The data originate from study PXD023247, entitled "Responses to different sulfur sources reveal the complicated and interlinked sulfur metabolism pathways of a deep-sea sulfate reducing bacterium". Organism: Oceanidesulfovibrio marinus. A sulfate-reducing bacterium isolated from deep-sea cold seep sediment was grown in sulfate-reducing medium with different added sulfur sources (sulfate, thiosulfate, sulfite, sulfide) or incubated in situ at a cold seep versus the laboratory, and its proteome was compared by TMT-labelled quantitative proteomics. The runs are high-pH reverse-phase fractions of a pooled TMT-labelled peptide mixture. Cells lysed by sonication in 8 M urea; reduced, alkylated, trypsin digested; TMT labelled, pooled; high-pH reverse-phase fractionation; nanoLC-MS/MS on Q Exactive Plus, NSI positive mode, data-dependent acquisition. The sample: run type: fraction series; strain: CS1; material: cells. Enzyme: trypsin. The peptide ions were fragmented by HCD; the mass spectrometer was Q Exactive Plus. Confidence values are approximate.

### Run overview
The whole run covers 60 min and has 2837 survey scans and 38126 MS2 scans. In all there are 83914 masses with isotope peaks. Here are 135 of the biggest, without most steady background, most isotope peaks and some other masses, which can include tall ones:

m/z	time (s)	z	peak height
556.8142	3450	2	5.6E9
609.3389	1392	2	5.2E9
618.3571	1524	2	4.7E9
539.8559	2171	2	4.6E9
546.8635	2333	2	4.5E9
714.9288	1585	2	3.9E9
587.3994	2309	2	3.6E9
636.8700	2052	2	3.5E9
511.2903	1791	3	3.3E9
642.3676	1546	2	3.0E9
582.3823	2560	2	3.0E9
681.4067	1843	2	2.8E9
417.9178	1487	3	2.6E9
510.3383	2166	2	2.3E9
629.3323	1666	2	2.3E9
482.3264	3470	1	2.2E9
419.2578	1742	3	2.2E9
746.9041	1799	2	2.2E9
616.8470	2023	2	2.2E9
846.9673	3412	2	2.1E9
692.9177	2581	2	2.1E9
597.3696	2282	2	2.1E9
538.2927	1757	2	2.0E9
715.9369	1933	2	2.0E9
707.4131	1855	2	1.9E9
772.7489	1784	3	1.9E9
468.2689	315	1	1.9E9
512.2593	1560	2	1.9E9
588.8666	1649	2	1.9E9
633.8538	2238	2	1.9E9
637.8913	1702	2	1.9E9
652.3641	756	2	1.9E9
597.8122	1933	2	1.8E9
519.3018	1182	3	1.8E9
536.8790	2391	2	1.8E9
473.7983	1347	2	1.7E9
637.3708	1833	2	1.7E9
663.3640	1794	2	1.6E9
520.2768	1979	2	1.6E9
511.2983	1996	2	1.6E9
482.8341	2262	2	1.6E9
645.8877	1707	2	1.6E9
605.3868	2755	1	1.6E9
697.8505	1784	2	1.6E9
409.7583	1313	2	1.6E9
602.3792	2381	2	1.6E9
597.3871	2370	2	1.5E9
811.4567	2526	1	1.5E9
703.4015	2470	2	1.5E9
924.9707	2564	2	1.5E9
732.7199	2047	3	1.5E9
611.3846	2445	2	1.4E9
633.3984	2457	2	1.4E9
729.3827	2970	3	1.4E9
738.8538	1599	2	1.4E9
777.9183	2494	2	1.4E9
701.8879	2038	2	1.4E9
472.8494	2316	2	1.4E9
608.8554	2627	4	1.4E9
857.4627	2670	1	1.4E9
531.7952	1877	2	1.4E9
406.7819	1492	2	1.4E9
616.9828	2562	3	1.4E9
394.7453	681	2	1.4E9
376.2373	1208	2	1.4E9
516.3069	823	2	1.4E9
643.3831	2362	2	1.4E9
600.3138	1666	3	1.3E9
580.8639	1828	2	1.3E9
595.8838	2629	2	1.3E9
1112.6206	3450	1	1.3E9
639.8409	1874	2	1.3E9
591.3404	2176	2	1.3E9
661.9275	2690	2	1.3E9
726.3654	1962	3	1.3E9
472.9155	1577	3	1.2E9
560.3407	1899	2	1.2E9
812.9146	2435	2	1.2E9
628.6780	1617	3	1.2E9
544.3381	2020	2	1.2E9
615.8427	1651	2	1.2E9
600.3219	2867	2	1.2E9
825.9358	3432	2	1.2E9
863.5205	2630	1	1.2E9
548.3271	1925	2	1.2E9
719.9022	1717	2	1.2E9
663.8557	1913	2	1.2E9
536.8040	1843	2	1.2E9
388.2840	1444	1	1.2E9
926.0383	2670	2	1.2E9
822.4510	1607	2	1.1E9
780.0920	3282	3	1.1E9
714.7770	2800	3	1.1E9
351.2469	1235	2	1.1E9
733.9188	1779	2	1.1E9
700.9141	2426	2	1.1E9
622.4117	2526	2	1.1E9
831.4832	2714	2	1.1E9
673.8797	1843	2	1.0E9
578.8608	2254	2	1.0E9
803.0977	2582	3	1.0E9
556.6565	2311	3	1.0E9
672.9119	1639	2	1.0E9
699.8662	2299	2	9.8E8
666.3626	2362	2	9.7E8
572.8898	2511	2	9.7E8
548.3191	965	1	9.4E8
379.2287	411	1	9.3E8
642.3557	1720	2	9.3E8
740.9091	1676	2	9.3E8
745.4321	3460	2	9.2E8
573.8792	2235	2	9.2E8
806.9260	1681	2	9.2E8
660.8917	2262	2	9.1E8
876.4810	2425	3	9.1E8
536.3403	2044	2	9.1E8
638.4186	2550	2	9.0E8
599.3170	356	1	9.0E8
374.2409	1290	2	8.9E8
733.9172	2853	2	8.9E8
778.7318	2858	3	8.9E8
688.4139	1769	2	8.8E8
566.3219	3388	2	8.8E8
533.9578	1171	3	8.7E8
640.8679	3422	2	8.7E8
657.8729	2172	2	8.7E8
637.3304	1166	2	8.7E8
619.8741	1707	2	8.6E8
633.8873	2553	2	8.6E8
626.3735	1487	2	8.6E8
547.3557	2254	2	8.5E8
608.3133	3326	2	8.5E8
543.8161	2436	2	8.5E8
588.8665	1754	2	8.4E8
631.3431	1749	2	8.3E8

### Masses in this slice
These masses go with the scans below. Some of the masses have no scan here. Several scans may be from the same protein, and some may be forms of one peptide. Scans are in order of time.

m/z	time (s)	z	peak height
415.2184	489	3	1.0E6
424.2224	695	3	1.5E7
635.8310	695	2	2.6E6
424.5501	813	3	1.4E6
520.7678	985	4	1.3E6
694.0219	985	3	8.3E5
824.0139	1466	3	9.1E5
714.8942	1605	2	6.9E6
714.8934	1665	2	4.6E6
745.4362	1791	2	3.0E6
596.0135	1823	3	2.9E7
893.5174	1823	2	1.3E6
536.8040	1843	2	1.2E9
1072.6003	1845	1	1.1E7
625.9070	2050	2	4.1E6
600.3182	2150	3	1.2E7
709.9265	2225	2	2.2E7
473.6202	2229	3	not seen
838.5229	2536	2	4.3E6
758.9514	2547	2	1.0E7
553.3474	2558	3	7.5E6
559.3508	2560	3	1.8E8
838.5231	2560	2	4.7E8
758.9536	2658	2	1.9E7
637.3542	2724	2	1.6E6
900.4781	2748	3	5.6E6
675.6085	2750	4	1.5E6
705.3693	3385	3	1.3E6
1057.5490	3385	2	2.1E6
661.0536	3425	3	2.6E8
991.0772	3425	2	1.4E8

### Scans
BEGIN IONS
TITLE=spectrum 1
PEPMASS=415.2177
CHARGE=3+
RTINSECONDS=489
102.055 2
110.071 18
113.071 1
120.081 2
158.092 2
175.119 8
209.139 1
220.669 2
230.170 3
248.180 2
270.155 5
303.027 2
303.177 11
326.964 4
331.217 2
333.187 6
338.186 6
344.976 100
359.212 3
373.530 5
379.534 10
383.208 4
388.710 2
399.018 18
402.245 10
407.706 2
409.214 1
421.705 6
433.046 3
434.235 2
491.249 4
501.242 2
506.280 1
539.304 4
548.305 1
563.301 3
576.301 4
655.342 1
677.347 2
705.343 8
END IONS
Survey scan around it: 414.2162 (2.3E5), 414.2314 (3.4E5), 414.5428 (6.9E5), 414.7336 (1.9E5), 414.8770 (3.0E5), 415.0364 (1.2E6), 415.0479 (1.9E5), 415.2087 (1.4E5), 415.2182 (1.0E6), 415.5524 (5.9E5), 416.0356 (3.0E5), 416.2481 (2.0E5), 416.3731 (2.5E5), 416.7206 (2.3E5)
First choice: (+229.16)-TC(+57.02)VDHVAGR (0.75)
Assignments:
110.071 → imm H
303.177 → y3
402.245 → y4
705.343 → b4
175.119 → y1
421.705 → b5^2
270.155 → y5^2
491.249 → b2
539.304 → y5
230.170 → cleaved tag
158.092 → y1-NH3
331.217 → b1
677.347 → a4
409.214 → precursor-H2O^3

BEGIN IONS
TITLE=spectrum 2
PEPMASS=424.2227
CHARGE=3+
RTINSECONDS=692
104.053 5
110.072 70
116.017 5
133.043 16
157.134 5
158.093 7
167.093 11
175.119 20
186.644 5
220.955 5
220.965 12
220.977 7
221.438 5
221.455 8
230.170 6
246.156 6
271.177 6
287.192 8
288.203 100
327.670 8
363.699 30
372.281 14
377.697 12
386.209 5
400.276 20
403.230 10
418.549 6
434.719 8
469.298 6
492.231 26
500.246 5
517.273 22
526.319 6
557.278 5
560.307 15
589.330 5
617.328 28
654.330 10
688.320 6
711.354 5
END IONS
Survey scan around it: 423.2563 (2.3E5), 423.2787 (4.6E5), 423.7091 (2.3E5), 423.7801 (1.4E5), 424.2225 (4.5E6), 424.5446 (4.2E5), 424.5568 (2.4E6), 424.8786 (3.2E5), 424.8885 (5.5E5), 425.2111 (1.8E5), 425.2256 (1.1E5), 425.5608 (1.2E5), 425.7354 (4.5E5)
First choice: (+229.16)-GIC(+57.02)GHNDLR (0.99)
From: Acetate kinase (ackA, A0A6P1ZHA9)
Assignments:
288.203 → y2
110.072 → imm H
617.328 → b4
492.231 → b7^2
517.273 → y4
400.276 → b2
175.119 → y1
133.043 → imm C(cam)
560.307 → b3
372.281 → a2
377.697 → b5^2
403.230 → y3
654.330 → y5
287.192 → b1
327.670 → y5^2
434.719 → b6^2
158.093 → y1-NH3
230.170 → cleaved tag
418.549 → precursor-NH3^3
271.177 → y2-NH3
711.354 → y6
500.246 → y4-NH3
589.330 → a4

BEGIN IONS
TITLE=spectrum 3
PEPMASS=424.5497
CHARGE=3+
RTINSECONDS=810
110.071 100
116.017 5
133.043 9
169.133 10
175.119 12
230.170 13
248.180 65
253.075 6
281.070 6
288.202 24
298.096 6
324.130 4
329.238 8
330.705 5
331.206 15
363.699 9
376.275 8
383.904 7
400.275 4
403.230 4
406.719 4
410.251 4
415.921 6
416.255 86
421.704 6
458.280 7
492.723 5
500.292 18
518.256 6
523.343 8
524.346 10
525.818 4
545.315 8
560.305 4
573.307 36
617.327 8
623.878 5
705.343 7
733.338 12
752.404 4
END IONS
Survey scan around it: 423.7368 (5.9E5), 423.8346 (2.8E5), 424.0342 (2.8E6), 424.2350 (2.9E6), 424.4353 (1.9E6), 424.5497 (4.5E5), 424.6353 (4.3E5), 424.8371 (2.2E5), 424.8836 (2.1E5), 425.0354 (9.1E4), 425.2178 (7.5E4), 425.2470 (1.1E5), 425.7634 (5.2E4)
Relative to scan 2, the neutral mass is about 0.98 Da heavier. The peaks in common include scan 2's b2, b3, b4, y1, y2 and y3. Moved by the same mass, divided by the ion's charge: that scan's b7^2 to 492.723, y4 to 518.256.
First choice: (+229.16)-GIC(+57.02)GHN(+0.98)DLR (0.80)
From: Acetate kinase (ackA, A0A6P1ZHA9), if the peptide is right
Assignments:
110.071 → imm H
288.202 → y2
230.170 → cleaved tag
175.119 → y1
133.043 → imm C(cam)
617.327 → b4
518.256 → y4
492.723 → b7^2
403.230 → y3
400.275 → b2
560.305 → b3

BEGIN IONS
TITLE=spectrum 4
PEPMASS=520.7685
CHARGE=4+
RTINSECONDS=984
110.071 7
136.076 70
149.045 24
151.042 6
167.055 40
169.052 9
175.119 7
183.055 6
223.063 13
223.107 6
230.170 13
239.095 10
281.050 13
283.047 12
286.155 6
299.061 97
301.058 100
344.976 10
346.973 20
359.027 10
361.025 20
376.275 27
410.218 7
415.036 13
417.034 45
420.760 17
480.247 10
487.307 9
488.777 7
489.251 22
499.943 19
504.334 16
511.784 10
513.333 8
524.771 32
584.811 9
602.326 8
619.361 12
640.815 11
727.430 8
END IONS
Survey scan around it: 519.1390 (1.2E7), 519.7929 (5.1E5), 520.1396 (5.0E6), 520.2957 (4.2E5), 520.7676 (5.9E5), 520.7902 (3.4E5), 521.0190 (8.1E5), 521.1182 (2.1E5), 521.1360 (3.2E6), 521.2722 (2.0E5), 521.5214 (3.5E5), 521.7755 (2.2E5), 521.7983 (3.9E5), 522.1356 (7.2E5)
First choice: (+229.16)-HSHLDTGAYSYDQK(+229.16) (0.90)
From: Aldehyde ferredoxin oxidoreductase (E8L03_10410, A0ABX6NGH0)
Assignments:
136.076 → imm Y
524.771 → b8^2
376.275 → y1
489.251 → b7^2
504.334 → y2
230.170 → cleaved tag
619.361 → y3
640.815 → b10-H2O^2
480.247 → b7-H2O^2
487.307 → y2-NH3
410.218 → b5^2
110.071 → imm H

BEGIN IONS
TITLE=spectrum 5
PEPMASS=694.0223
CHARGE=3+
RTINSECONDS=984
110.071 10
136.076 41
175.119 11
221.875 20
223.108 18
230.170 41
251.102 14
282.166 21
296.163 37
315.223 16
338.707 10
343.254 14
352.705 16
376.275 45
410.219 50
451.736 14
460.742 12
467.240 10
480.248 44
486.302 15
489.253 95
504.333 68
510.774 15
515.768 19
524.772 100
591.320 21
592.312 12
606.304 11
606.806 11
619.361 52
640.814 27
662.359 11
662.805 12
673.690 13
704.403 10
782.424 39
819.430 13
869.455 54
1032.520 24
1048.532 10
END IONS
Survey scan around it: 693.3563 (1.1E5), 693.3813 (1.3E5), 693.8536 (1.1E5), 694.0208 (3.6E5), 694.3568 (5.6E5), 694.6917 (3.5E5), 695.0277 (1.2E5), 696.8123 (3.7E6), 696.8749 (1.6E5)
Same neutral mass as scan 4, in a different charge state and at about the same time. Shared peaks include scan 4's b5^2, b7^2, b8^2, y1, y2 and y3.
First choice: (+229.16)-HSHLDTGAYSYDQK(+229.16) (0.99)
From: Aldehyde ferredoxin oxidoreductase (E8L03_10410, A0ABX6NGH0)
Assignments:
524.772 → b8^2
489.253 → b7^2
504.333 → y2
869.455 → y5
619.361 → y3
410.219 → b5^2
376.275 → y1
480.248 → b7-H2O^2
136.076 → imm Y
230.170 → cleaved tag
782.424 → y4
296.163 → b3^2
640.814 → b10-H2O^2
1032.520 → y6
591.320 → b3
515.768 → b8-H2O^2
223.108 → int. YS-CO
352.705 → b4^2
451.736 → b6-H2O^2
251.102 → int. YS
819.430 → b5
460.742 → b6^2
606.806 → b9^2+i
606.304 → b9^2
110.071 → imm H
1048.532 → b8
704.403 → b4

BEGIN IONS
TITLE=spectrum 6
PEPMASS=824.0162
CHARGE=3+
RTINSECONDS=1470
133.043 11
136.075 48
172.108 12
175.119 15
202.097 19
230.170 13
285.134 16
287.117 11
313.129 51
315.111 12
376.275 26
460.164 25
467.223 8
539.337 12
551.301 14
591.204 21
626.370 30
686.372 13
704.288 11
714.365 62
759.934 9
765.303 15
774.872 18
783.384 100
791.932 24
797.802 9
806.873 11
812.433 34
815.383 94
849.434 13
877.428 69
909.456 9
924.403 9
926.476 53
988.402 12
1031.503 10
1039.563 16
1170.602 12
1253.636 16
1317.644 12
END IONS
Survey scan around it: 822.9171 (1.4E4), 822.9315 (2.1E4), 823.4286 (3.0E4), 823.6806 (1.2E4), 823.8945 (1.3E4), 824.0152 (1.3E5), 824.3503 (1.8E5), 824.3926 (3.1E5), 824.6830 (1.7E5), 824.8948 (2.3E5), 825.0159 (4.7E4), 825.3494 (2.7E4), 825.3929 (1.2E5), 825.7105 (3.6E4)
First choice: (+229.16)-TYGYYPGC(+57.02)SGM(+15.99)GTSM(+15.99)EYER (0.90)
From: Heterodisulfide reductase subunit B (E8L03_07130, A0ABX6NER2)
Assignments:
877.428 → b5
714.365 → b4
136.075 → imm Y
175.119 → y1
551.301 → b3
849.434 → a5
230.170 → cleaved tag
686.372 → a4
315.111 → int. PGC(+57.02)
988.402 → y8
133.043 → imm C(cam)
1031.503 → b7
924.403 → y8-CH4SO
467.223 → y3

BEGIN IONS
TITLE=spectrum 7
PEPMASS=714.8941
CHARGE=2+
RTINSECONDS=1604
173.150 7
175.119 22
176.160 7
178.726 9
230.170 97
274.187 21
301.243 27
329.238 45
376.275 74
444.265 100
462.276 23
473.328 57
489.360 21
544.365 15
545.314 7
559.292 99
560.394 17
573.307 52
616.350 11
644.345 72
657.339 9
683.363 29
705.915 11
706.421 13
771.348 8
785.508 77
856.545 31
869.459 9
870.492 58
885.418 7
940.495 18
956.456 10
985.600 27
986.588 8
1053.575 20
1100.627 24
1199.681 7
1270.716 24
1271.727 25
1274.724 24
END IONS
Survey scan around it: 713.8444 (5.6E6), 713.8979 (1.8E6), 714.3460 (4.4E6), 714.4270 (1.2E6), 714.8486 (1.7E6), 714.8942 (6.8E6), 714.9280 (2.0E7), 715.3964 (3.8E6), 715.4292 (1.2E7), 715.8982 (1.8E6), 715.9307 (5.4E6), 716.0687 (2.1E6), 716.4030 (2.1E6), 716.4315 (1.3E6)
First choice: (+229.16)-VDN(+0.98)YYAPK(+229.16) (0.99)
From: dTDP-4-dehydrorhamnose 3,5-epimerase (rfbC, A0A6P1ZQ69)
Assignments:
444.265 → b2
559.292 → b3
230.170 → cleaved tag
376.275 → y1
870.492 → y5
473.328 → y2
329.238 → b1
301.243 → a1
544.365 → y3
956.456 → b6
885.418 → b5

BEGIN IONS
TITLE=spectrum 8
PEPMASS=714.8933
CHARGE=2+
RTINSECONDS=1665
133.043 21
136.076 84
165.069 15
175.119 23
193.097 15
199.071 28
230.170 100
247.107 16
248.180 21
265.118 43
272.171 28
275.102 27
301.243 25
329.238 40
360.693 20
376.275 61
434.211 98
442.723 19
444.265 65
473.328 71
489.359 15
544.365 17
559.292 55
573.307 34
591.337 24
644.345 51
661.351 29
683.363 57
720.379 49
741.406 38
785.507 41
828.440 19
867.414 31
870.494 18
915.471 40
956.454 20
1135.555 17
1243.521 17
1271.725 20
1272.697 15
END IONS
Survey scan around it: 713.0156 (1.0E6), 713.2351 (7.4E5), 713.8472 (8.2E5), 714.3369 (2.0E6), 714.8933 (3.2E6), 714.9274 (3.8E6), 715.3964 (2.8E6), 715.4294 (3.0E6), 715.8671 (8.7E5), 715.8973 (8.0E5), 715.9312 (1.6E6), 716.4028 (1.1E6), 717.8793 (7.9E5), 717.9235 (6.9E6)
The same precursor as scan 7. The peaks in common include scan 7's b1, b2, b3, b6, y1, y2, y3 and y5.
First choice: (+229.16)-VDN(+0.98)YYAPK(+229.16) (0.99)
From: dTDP-4-dehydrorhamnose 3,5-epimerase (rfbC, A0A6P1ZQ69)
Assignments:
230.170 → cleaved tag
136.076 → imm Y
473.328 → y2
444.265 → b2
376.275 → y1
559.292 → b3
329.238 → b1
867.414 → b5-H2O
301.243 → a1
956.454 → b6
870.494 → y5
544.365 → y3

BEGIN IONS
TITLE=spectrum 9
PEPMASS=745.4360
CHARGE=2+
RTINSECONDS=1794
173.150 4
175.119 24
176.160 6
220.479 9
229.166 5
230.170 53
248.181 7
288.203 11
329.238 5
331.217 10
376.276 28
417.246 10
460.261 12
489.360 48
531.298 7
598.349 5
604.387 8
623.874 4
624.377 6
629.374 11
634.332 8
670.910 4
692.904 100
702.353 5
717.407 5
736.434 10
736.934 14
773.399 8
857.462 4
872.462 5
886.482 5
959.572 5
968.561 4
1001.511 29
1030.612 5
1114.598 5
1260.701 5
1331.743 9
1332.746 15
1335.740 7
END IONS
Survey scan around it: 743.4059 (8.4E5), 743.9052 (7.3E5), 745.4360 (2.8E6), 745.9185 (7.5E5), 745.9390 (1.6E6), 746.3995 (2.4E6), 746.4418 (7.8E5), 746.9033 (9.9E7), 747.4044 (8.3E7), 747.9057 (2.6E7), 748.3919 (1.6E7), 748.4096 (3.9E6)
First choice: (+229.16)-TEAGNALDIK(+229.16) (0.99)
From: Efflux RND transporter permease subunit (E8L03_17465, A0ABX6NK63)
Assignments:
230.170 → cleaved tag
489.360 → y2
1001.511 → b8
376.276 → y1
736.934 → precursor-H2O^2+i
460.261 → b2
736.434 → precursor-H2O^2
331.217 → b1
773.399 → b6
604.387 → y3
531.298 → b3
959.572 → y7
886.482 → b7
1030.612 → y8
1114.598 → b9

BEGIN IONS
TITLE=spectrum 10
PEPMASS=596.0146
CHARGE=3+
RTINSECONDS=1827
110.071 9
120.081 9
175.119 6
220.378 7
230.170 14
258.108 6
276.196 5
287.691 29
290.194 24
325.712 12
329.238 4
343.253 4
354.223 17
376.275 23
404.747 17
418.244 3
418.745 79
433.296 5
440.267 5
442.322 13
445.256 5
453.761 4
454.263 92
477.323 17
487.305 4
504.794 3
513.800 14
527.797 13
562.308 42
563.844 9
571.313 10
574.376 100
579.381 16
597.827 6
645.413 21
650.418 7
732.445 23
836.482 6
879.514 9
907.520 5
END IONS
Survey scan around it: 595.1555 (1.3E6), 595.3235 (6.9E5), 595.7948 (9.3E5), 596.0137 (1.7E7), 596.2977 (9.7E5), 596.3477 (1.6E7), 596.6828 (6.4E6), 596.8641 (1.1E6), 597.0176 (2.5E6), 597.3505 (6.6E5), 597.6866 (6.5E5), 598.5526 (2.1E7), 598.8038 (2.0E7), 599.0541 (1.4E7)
First choice: (+229.16)-VLHAGEAFSAPTK(+229.16) (0.99)
From: Acetate kinase (ackA, A0A6P1ZHA9)
Assignments:
574.376 → y3
454.263 → b7^2
418.745 → b6^2
562.308 → b9-H2O^2
287.691 → y3^2
290.194 → b3^2
376.275 → y1
732.445 → y5
645.413 → y4
354.223 → b5^2
477.323 → y2
579.381 → b3
230.170 → cleaved tag
527.797 → b8^2
442.322 → b2
325.712 → b4^2
571.313 → b9^2
879.514 → y6
120.081 → imm F
110.071 → imm H
650.418 → b4
836.482 → b6
597.827 → b10-H2O^2
258.108 → int. AGE
445.256 → b7-H2O^2
907.520 → b7
329.238 → b1

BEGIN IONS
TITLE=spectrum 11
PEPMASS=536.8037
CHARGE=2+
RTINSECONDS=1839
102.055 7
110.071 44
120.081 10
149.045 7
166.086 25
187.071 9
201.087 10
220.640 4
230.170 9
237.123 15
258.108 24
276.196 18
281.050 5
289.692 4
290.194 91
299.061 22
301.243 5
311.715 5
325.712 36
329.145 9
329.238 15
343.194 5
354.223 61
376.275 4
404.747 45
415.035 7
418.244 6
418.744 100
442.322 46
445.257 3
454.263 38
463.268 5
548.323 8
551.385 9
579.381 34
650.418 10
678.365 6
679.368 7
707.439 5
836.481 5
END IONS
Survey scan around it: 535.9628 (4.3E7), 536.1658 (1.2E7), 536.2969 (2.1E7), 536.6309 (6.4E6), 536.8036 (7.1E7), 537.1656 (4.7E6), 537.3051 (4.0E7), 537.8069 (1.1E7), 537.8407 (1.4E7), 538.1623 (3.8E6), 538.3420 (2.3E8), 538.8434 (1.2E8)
Relative to scan 10, this peptide measures about 713.43 Da lighter. Recurring here: that scan's b2, b3, b4, b4^2, b5^2, b6, b6^2 and b7^2. Shifted by that mass: that scan's y6 to 166.086 (y1 here).
First choice: (+229.16)-VLHAGEAF (0.99)
From: Acetate kinase (ackA, A0A6P1ZHA9)
Assignments:
418.744 → b6^2
354.223 → b5^2
442.322 → b2
110.071 → imm H
454.263 → b7^2
325.712 → b4^2
579.381 → b3
166.086 → y1
258.108 → int. AGE
237.123 → y2
329.238 → b1
120.081 → imm F
201.087 → int. EA
650.418 → b4
230.170 → cleaved tag
329.145 → int. AGEA
187.071 → int. GE
551.385 → a3
102.055 → imm E
301.243 → a1
707.439 → b5
836.481 → b6
445.257 → b7-H2O^2

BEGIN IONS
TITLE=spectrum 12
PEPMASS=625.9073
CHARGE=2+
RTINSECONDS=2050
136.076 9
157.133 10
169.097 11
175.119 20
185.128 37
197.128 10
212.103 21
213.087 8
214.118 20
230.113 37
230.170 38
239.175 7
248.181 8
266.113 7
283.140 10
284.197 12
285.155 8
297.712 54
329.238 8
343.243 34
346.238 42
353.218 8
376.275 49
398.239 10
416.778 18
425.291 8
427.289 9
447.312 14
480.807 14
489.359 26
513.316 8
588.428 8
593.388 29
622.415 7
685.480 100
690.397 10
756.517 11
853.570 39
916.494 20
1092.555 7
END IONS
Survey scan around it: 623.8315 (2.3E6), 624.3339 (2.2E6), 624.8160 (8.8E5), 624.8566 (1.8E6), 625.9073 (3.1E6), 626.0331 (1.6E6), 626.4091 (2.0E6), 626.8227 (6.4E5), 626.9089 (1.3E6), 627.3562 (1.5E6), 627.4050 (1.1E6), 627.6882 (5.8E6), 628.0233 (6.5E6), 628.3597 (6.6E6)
First choice: LAVNPAPVLK(+229.16) (0.99)
From: Heterodisulfide reductase subunit B (E8L03_07130, A0ABX6NER2)
Assignments:
685.480 → y4
376.275 → y1
853.570 → y6
230.170 → cleaved tag
185.128 → b2
489.359 → y2
284.197 → b3
756.517 → y5
157.133 → a2
283.140 → int. NPA
398.239 → b4
427.289 → y6^2
285.155 → int. AVN
588.428 → y3

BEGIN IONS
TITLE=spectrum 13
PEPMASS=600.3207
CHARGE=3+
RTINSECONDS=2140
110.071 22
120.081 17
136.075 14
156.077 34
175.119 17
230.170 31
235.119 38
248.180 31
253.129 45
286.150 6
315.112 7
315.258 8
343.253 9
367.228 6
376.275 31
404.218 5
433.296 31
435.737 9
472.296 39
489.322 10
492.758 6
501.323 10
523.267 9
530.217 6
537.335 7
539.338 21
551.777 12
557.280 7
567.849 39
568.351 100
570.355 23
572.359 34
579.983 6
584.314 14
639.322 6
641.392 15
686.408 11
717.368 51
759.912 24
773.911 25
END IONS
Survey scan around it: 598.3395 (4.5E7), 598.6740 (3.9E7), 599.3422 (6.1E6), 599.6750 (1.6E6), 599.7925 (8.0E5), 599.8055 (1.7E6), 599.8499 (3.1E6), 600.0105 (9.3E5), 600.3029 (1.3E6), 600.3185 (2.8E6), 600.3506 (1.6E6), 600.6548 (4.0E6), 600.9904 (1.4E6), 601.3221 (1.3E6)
First choice: (+229.16)-HLGFADNEFYK(+229.16) (0.99)
From: Aldehyde ferredoxin oxidoreductase (E8L03_10410, A0ABX6NGH0)
Assignments:
230.170 → cleaved tag
376.275 → y1
110.071 → imm H
539.338 → y2
120.081 → imm F
136.075 → imm Y
686.408 → y3
435.737 → b6^2
537.335 → b3
557.280 → b8^2
492.758 → b7^2
367.228 → b1

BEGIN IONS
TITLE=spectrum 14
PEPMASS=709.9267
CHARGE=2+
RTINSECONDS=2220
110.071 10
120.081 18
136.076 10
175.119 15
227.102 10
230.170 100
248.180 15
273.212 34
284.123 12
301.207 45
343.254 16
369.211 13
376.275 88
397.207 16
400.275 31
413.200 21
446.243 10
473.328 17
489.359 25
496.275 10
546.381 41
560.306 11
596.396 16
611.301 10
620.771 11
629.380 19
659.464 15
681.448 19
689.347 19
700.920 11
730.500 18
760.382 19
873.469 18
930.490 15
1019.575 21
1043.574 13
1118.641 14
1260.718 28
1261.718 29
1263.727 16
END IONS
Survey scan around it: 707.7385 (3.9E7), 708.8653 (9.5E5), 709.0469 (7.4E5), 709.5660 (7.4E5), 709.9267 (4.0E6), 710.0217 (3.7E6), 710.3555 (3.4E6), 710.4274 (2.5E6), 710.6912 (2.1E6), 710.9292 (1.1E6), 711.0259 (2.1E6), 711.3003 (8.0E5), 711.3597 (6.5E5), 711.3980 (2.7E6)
First choice: (+229.16)-AVC(+57.02)EALGIK(+229.16) (0.99)
From: Heterodisulfide reductase subunit B (E8L03_07130, A0ABX6NER2)
Assignments:
230.170 → cleaved tag
376.275 → y1
301.207 → b1
546.381 → y3
273.212 → a1
400.275 → b2
489.359 → y2
1019.575 → y7
760.382 → b5
689.347 → b4
873.469 → b6
730.500 → y5
659.464 → y4
930.490 → b7
1118.641 → y8
1043.574 → b8
700.920 → precursor-H2O^2
560.306 → b3

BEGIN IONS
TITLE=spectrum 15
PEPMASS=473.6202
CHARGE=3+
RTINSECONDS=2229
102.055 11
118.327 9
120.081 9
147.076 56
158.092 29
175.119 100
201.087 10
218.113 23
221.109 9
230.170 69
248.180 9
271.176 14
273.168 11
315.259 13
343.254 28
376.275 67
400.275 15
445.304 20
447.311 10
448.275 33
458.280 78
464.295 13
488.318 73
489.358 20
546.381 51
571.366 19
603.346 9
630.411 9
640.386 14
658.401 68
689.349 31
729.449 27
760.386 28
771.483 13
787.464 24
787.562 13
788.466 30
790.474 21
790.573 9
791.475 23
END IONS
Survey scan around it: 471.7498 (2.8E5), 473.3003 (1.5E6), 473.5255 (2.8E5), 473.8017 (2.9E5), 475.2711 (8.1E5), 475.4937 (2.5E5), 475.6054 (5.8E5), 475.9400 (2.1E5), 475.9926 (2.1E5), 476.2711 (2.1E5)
Same neutral mass as scan 14, in a different charge state and at about the same time. Shared peaks include scan 14's b2, b4, b5, y1, y2 and y3.
First choice: (+229.16)-AVC(+57.02)EALGIK(+229.16) (0.99)
From: Heterodisulfide reductase subunit B (E8L03_07130, A0ABX6NER2)
Assignments:
230.170 → cleaved tag
376.275 → y1
546.381 → y3
689.349 → b4
760.386 → b5
489.358 → y2
400.275 → b2
102.055 → imm E

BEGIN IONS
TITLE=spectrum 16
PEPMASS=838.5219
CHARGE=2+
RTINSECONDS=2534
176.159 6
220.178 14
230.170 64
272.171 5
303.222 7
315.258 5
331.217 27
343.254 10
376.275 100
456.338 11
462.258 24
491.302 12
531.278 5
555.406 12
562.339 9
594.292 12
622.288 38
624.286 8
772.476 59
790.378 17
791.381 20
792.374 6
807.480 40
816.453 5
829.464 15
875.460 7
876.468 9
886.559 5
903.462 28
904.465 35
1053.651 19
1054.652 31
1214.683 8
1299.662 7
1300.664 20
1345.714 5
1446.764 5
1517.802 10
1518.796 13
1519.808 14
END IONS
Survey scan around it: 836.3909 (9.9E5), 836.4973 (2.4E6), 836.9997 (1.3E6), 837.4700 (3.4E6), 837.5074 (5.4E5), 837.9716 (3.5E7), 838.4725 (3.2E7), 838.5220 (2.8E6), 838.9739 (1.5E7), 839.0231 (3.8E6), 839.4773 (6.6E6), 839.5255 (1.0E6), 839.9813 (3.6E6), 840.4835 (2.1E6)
First choice: (+229.16)-ILVINSGSSSIK(+229.16) (0.90)
From: Acetate kinase (ackA, A0A6P1ZHA9)
Assignments:
376.275 → y1
230.170 → cleaved tag
807.480 → y6
555.406 → b3
456.338 → b2
343.254 → b1
315.258 → a1

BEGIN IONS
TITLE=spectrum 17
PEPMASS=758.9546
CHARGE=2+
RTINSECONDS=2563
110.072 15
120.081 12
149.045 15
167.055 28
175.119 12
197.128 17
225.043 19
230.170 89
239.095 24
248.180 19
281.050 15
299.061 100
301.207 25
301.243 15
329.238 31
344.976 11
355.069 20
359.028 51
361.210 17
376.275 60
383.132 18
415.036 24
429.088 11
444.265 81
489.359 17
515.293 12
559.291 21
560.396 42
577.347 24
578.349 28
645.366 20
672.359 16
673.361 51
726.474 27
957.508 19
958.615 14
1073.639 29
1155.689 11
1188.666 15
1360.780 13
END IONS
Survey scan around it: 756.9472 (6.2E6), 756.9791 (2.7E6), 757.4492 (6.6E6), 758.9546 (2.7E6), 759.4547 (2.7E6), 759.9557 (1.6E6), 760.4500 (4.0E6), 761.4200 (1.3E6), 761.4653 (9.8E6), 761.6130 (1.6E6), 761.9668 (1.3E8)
First choice: (+229.16)-VN(+0.98)DAVIDAIK(+229.16) (0.99)
From: Acetate kinase (ackA, A0A6P1ZHA9)
Assignments:
230.170 → cleaved tag
444.265 → b2
376.275 → y1
560.396 → y3
329.238 → b1
1073.639 → y8
559.291 → b3
957.508 → b7
489.359 → y2
1188.666 → y9
301.243 → a1
958.615 → y7

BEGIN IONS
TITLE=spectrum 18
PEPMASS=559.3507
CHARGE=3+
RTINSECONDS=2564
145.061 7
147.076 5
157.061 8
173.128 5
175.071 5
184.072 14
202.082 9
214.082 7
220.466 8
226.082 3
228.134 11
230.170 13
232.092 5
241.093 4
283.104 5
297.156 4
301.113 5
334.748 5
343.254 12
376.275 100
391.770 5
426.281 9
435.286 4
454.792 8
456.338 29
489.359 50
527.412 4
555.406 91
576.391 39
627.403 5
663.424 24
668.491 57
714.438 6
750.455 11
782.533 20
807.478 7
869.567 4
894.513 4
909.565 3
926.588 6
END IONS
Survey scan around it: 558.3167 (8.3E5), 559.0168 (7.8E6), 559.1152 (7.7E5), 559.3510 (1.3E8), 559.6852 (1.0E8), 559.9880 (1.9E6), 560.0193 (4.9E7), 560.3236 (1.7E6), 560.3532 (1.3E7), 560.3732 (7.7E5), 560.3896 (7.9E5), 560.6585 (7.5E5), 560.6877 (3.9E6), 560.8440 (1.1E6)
The same neutral mass as scan 16, in a different charge state. The peaks in common include that scan's b1, b2, b3, y1 and y6.
First choice: (+229.16)-ILVINSGSSSIK(+229.16) (0.99)
From: Acetate kinase (ackA, A0A6P1ZHA9)
Assignments:
376.275 → y1
555.406 → b3
668.491 → b4
489.359 → y2
576.391 → y3
456.338 → b2
663.424 → y4
782.533 → b5
184.072 → int. NS-H2O
230.170 → cleaved tag
343.254 → b1
228.134 → int. IN
750.455 → y5
202.082 → int. NS
157.061 → int. SS-H2O
145.061 → int. SG
214.082 → int. SGS-H2O
807.478 → y6
926.588 → b7
232.092 → int. SGS
175.071 → int. SS
147.076 → int. SS-CO
869.567 → b6
894.513 → y7
527.412 → a3
909.565 → b7-NH3

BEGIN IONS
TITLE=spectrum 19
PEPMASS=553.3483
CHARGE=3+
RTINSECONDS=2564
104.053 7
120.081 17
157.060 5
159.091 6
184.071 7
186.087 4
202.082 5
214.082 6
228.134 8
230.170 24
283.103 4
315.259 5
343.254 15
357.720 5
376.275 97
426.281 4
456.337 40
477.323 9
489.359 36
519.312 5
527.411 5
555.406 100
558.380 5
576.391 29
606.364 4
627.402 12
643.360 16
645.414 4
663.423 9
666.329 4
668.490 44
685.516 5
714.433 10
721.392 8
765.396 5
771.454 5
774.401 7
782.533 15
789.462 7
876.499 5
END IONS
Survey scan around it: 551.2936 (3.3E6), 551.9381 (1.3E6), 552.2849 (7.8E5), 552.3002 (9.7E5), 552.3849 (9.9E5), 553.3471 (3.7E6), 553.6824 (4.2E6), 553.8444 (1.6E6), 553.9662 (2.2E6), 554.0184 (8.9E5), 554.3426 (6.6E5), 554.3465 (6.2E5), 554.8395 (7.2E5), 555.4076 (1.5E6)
First choice: (+229.16)-ILVINSGS(-18.01)SSIK(+229.16) (0.40) or (+229.16)-ILVINSGSS(-18.01)SIK(+229.16) (0.35) or (+229.16)-ILVINS(-18.01)GSSSIK(+229.16) (0.05) or (+229.16)-ILVINSGSSS(-18.01)IK(+229.16) (0.05)
From: Acetate kinase (ackA, A0A6P1ZHA9)
Assignments (first sequence):
555.406 → b3
376.275 → y1
668.490 → b4
456.337 → b2
489.359 → y2
576.391 → y3
230.170 → cleaved tag
782.533 → b5
343.254 → b1
714.433 → y5-H2O
663.423 → y4
228.134 → int. IN
184.071 → int. NS-H2O
789.462 → y6
214.082 → int. SGS(-18.01)
771.454 → y6-H2O
357.720 → y5-H2O^2
157.060 → int. S(-18.01)S
202.082 → int. NS
876.499 → y7
558.380 → y3-H2O
315.259 → a1
527.411 → a3
645.414 → y4-H2O

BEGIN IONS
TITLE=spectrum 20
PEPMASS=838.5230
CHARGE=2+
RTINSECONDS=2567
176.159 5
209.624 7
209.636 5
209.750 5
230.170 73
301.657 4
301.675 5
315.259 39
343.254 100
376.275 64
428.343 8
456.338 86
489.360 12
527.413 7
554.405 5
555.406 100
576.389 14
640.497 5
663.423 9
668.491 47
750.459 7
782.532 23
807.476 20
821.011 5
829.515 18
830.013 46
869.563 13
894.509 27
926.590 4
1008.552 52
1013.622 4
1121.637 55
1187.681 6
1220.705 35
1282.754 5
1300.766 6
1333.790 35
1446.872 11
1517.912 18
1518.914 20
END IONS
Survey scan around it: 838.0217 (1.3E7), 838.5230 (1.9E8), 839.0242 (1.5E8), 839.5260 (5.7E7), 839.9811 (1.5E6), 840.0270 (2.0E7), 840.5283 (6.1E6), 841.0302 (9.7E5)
Same neutral mass as scan 18, at another charge and at about the same time. The peaks in common include scan 18's b7, y1, y2, y3, y4, y5, y6 and y7.
First choice: (+229.16)-ILVINSGSSSIK(+229.16) (0.99)
From: Acetate kinase (ackA, A0A6P1ZHA9)
Assignments:
343.254 → b1
555.406 → b3
456.338 → b2
230.170 → cleaved tag
376.275 → y1
1121.637 → y9
1008.552 → y8
668.491 → b4
830.013 → precursor-NH3^2
315.259 → a1
1333.790 → y11
1220.705 → y10
894.509 → y7
782.532 → b5
807.476 → y6
829.515 → precursor-H2O^2
576.389 → y3
869.563 → b6
489.360 → y2
663.423 → y4
428.343 → a2
527.413 → a3
750.459 → y5
1300.766 → b11
1187.681 → b10
1282.754 → b11-H2O
640.497 → a4
926.590 → b7
1013.622 → b8

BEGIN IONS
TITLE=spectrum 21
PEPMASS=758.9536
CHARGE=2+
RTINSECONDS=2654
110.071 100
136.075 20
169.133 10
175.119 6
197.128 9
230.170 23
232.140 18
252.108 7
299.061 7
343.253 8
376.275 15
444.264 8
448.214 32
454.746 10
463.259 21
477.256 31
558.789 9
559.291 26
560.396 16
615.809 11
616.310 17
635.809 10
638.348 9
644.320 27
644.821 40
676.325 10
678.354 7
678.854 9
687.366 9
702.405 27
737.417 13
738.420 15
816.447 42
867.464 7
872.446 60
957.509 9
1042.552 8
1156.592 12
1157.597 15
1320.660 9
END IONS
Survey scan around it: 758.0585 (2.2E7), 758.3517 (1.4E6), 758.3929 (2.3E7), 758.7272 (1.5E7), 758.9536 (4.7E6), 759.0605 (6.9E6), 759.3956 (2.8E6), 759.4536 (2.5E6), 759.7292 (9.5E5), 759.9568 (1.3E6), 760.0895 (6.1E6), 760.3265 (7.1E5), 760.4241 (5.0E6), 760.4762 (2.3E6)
First choice: (+229.16)-VN(+0.98)DAVIDAIK(+229.16) (0.50)
From: Acetate kinase (ackA, A0A6P1ZHA9), if the peptide is right
Assignments:
559.291 → b3
230.170 → cleaved tag
560.396 → y3
376.275 → y1
957.509 → b7
444.264 → b2

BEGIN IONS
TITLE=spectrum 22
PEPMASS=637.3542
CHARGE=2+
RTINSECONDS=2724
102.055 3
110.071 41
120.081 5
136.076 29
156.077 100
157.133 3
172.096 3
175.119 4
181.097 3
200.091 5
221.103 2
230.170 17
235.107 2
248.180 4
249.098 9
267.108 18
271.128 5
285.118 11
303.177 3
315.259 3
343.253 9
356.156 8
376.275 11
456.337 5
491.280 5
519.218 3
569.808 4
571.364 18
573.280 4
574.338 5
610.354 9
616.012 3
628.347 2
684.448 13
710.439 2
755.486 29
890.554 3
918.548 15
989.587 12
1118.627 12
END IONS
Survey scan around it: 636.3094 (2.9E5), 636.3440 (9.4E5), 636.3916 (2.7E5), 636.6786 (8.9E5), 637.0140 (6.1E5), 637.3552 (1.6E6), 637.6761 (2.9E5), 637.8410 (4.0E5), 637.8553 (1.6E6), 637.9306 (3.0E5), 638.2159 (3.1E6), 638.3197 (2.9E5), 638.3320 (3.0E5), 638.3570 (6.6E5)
First choice: (+229.16)-LLDLAYAEH (0.99)
From: Heterodisulfide reductase subunit B (E8L03_07130, A0ABX6NER2)
Assignments:
156.077 → y1
110.071 → imm H
755.486 → b5
136.076 → imm Y
571.364 → b3
267.108 → y2-H2O
230.170 → cleaved tag
918.548 → b6
684.448 → b4
989.587 → b7
1118.627 → b8
285.118 → y2
343.253 → b1
356.156 → y3
456.337 → b2
102.055 → imm E
315.259 → a1
519.218 → y4
890.554 → a6
628.347 → precursor-H2O^2
235.107 → int. AY

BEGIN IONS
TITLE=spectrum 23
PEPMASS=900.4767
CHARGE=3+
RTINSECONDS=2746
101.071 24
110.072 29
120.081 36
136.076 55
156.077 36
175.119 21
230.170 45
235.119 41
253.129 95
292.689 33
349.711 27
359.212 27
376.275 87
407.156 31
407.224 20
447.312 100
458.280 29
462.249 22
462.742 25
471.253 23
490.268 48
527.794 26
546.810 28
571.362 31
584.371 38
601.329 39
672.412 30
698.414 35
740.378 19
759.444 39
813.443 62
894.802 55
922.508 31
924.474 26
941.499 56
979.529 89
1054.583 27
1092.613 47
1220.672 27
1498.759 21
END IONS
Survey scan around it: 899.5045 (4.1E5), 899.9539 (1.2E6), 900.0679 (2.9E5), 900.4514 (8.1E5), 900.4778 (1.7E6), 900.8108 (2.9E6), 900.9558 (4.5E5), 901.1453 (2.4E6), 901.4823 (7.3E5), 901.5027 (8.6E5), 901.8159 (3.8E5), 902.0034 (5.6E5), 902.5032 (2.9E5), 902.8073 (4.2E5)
First choice: (+229.16)-EVLTSYGLQYDFIQDNHAK(+229.16) (0.99)
From: dTDP-4-dehydrorhamnose 3,5-epimerase (rfbC, A0A6P1ZQ69)
Assignments:
447.312 → y2
979.529 → b7
376.275 → y1
813.443 → y5
941.499 → y6
894.802 → precursor-NH3^3
136.076 → imm Y
1092.613 → b8
230.170 → cleaved tag
601.329 → y8^2
759.444 → b5
584.371 → y3
120.081 → imm F
698.414 → y4
292.689 → y3^2
922.508 → b6
571.362 → b3
407.156 → int. QYD
672.412 → b4
458.280 → b2
110.072 → imm H
1220.672 → b9
1054.583 → y7
349.711 → y4^2
359.212 → b1
924.474 → y6-NH3
527.794 → y7^2
462.742 → y6-NH3^2
101.071 → imm Q
471.253 → y6^2
462.249 → y6-H2O^2
1498.759 → b11
407.224 → y5^2
740.378 → y10^2

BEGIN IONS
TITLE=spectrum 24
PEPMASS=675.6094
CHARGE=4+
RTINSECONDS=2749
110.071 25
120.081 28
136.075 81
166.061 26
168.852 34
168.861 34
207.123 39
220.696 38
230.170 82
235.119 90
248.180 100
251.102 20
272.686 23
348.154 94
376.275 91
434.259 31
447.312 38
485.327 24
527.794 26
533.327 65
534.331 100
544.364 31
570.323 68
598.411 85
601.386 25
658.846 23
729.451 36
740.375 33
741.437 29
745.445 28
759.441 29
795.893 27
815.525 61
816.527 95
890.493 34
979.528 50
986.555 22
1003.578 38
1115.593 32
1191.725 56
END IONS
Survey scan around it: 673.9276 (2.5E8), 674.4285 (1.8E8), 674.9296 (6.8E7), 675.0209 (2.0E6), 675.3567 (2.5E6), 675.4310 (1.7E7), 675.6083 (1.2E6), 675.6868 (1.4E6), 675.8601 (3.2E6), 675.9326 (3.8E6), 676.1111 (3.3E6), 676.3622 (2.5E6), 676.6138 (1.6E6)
Same neutral mass as scan 23, in a different charge state and at about the same time. The peaks in common include that scan's b5, b7, y1, y2, y7^2 and y10^2.
First choice: (+229.16)-EVLTSYGLQYDFIQDNHAK(+229.16) (0.90)
From: dTDP-4-dehydrorhamnose 3,5-epimerase (rfbC, A0A6P1ZQ69)
Assignments:
376.275 → y1
230.170 → cleaved tag
136.075 → imm Y
979.528 → b7
447.312 → y2
740.375 → y10^2
741.437 → b5-H2O
759.441 → b5
120.081 → imm F
795.893 → y11-NH3^2
527.794 → y7^2
110.071 → imm H
658.846 → y9^2

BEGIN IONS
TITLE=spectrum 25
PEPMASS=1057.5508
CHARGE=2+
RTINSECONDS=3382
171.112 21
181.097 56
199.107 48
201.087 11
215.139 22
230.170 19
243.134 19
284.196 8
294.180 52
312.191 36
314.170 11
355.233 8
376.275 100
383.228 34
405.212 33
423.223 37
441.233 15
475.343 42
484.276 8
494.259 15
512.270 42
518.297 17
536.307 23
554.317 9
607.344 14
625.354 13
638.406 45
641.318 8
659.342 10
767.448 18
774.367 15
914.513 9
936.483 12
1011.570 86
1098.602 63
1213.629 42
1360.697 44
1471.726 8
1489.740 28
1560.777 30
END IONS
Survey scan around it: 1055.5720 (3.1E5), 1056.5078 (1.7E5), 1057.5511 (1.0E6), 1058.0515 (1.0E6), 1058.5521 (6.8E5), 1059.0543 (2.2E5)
First choice: ELPTLAEFDSPFEYVK(+229.16) (0.99)
From: dTDP-4-dehydrorhamnose 3,5-epimerase (rfbC, A0A6P1ZQ69)
Assignments:
376.275 → y1
1011.570 → y6
1098.602 → y7
181.097 → int. PT-H2O
199.107 → int. PT
638.406 → y3
1360.697 → y9
1213.629 → y8
475.343 → y2
512.270 → int. PTLAE
423.223 → b4-H2O
312.191 → a3
383.228 → int. PTLA
1560.777 → y11
1489.740 → y10
536.307 → b5-H2O
215.139 → a2
171.112 → int. PT-CO
230.170 → cleaved tag
243.134 → b2
767.448 → y4
441.233 → b4
607.344 → b6-H2O
625.354 → b6
936.483 → y14^2
314.170 → int. LAE
201.087 → int. AE
659.342 → int. PTLAEF
914.513 → y5
554.317 → b5
1471.726 → y10-H2O

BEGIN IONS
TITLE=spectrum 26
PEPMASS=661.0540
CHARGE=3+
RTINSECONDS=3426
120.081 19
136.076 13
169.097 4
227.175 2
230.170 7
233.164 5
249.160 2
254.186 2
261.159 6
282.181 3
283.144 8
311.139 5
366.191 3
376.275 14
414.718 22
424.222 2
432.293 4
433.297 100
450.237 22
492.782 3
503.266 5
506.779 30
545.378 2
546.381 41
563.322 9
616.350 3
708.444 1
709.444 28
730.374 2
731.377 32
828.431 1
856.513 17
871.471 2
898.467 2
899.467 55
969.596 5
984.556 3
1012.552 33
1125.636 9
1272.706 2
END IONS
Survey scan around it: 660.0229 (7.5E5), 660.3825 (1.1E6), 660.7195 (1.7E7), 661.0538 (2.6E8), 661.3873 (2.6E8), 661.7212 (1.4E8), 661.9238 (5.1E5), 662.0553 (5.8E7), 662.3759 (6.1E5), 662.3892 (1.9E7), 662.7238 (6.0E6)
First choice: (+229.16)-TGDIDPAIIFYLGK(+229.16) (0.99)
From: Acetate kinase (ackA, A0A6P1ZHA9)
Assignments:
433.297 → y2
899.467 → b7
546.381 → y3
1012.552 → b8
731.377 → b5
709.444 → y4
120.081 → imm F
856.513 → y5
376.275 → y1
136.076 → imm Y
1125.636 → b9
283.144 → int. FY-CO
230.170 → cleaved tag
261.159 → int. IF
969.596 → y6
311.139 → int. FY
503.266 → b3
233.164 → int. IF-CO
169.097 → int. PA
282.181 → int. PAI
616.350 → b4
984.556 → a8
424.222 → int. IFY
871.471 → a7
1272.706 → b10
227.175 → int. II
828.431 → b6

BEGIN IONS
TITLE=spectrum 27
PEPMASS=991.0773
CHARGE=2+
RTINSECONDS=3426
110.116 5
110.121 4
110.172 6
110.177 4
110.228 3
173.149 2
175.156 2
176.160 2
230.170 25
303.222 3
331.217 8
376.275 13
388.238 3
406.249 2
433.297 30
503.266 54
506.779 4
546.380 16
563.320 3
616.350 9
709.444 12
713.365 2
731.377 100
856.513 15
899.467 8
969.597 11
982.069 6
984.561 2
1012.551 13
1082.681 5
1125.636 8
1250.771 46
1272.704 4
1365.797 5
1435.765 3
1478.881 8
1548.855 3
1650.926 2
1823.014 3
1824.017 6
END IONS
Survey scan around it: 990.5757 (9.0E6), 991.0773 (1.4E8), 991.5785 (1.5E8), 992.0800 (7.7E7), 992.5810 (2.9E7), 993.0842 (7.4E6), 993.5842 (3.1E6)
The same neutral mass as scan 26, in a different charge state and at about the same time. Recurring here: scan 26's b9, b10, y1, y2, y3, y4, y5 and y6.
First choice: (+229.16)-TGDIDPAIIFYLGK(+229.16) (0.99)
From: Acetate kinase (ackA, A0A6P1ZHA9)
Assignments:
731.377 → b5
503.266 → b3
1250.771 → y9
433.297 → y2
230.170 → cleaved tag
546.380 → y3
856.513 → y5
376.275 → y1
1012.551 → b8
709.444 → y4
969.597 → y6
616.350 → b4
1125.636 → b9
899.467 → b7
331.217 → b1
1478.881 → y11
982.069 → precursor-H2O^2
1365.797 → y10
1082.681 → y7
1272.704 → b10
1435.765 → b11
388.238 → b2
1548.855 → b12
303.222 → a1
713.365 → b5-H2O
984.561 → a8
1650.926 → y13

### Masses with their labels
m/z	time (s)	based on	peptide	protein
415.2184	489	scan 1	(+229.16)-TC(+57.02)VDHVAGR (uncertain)	-
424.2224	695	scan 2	(+229.16)-GIC(+57.02)GHNDLR	ackA
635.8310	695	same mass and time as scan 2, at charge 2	(+229.16)-GIC(+57.02)GHNDLR	ackA
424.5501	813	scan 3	(+229.16)-GIC(+57.02)GHN(+0.98)DLR (uncertain)	ackA, if the peptide is right
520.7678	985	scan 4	(+229.16)-HSHLDTGAYSYDQK(+229.16)	Aldehyde ferredoxin oxidoreductase (A0ABX6NGH0)
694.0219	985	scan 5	(+229.16)-HSHLDTGAYSYDQK(+229.16)	Aldehyde ferredoxin oxidoreductase (A0ABX6NGH0)
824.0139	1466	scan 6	(+229.16)-TYGYYPGC(+57.02)SGM(+15.99)GTSM(+15.99)EYER	Heterodisulfide reductase subunit B (A0ABX6NER2)
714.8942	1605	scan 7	(+229.16)-VDN(+0.98)YYAPK(+229.16)	rfbC
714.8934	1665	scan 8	(+229.16)-VDN(+0.98)YYAPK(+229.16)	rfbC
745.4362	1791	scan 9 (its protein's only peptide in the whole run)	(+229.16)-TEAGNALDIK(+229.16)	Efflux RND transporter permease subunit (A0ABX6NK63) (rests on one peptide)
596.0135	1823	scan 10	(+229.16)-VLHAGEAFSAPTK(+229.16)	ackA
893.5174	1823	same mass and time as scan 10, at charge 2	(+229.16)-VLHAGEAFSAPTK(+229.16)	ackA
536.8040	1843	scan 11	(+229.16)-VLHAGEAF	ackA
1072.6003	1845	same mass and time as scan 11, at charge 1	(+229.16)-VLHAGEAF	ackA
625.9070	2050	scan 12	LAVNPAPVLK(+229.16)	Heterodisulfide reductase subunit B (A0ABX6NER2)
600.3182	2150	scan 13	(+229.16)-HLGFADNEFYK(+229.16)	Aldehyde ferredoxin oxidoreductase (A0ABX6NGH0)
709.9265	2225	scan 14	(+229.16)-AVC(+57.02)EALGIK(+229.16)	Heterodisulfide reductase subunit B (A0ABX6NER2)
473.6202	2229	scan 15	(+229.16)-AVC(+57.02)EALGIK(+229.16)	Heterodisulfide reductase subunit B (A0ABX6NER2)
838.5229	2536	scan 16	(+229.16)-ILVINSGSSSIK(+229.16)	ackA
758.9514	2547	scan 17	(+229.16)-VN(+0.98)DAVIDAIK(+229.16)	ackA
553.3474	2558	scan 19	(+229.16)-ILVINSGS(-18.01)SSIK(+229.16) (site uncertain)	ackA
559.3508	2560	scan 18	(+229.16)-ILVINSGSSSIK(+229.16)	ackA
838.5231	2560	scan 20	(+229.16)-ILVINSGSSSIK(+229.16)	ackA
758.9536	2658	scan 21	(+229.16)-VN(+0.98)DAVIDAIK(+229.16) (only a guess)	ackA, if the peptide is right
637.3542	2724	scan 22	(+229.16)-LLDLAYAEH	Heterodisulfide reductase subunit B (A0ABX6NER2)
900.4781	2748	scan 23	(+229.16)-EVLTSYGLQYDFIQDNHAK(+229.16)	rfbC
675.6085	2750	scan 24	(+229.16)-EVLTSYGLQYDFIQDNHAK(+229.16)	rfbC
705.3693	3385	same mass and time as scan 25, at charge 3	ELPTLAEFDSPFEYVK(+229.16)	rfbC
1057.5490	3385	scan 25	ELPTLAEFDSPFEYVK(+229.16)	rfbC
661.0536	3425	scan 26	(+229.16)-TGDIDPAIIFYLGK(+229.16)	ackA
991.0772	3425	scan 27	(+229.16)-TGDIDPAIIFYLGK(+229.16)	ackA

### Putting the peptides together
- Scans 2, 10, 11, 16, 17, 18, 19, 20, 26 and 27: 6 peptides of Acetate kinase (ackA, A0A6P1ZHA9). These scans cover residues 3-14, 99-121, 249-262 and 283-291 of its 404 residues. Scans 3 and 21 may belong here too.
- Scans 4, 5 and 13: 2 peptides of Aldehyde ferredoxin oxidoreductase (E8L03_10410, A0ABX6NGH0). These scans cover residues 395-405 and 450-463 of its 583 residues.
- Scans 6, 12, 14, 15 and 22: 4 peptides of Heterodisulfide reductase subunit B (E8L03_07130, A0ABX6NER2). These scans cover residues 6-24, 28-36, 214-222 and 279-288 of its 298 residues.
- Scans 7, 8, 23, 24 and 25: 3 peptides of dTDP-4-dehydrorhamnose 3,5-epimerase (rfbC, A0A6P1ZQ69). These scans cover residues 33-51, 133-140 and 169-184 of its 185 residues.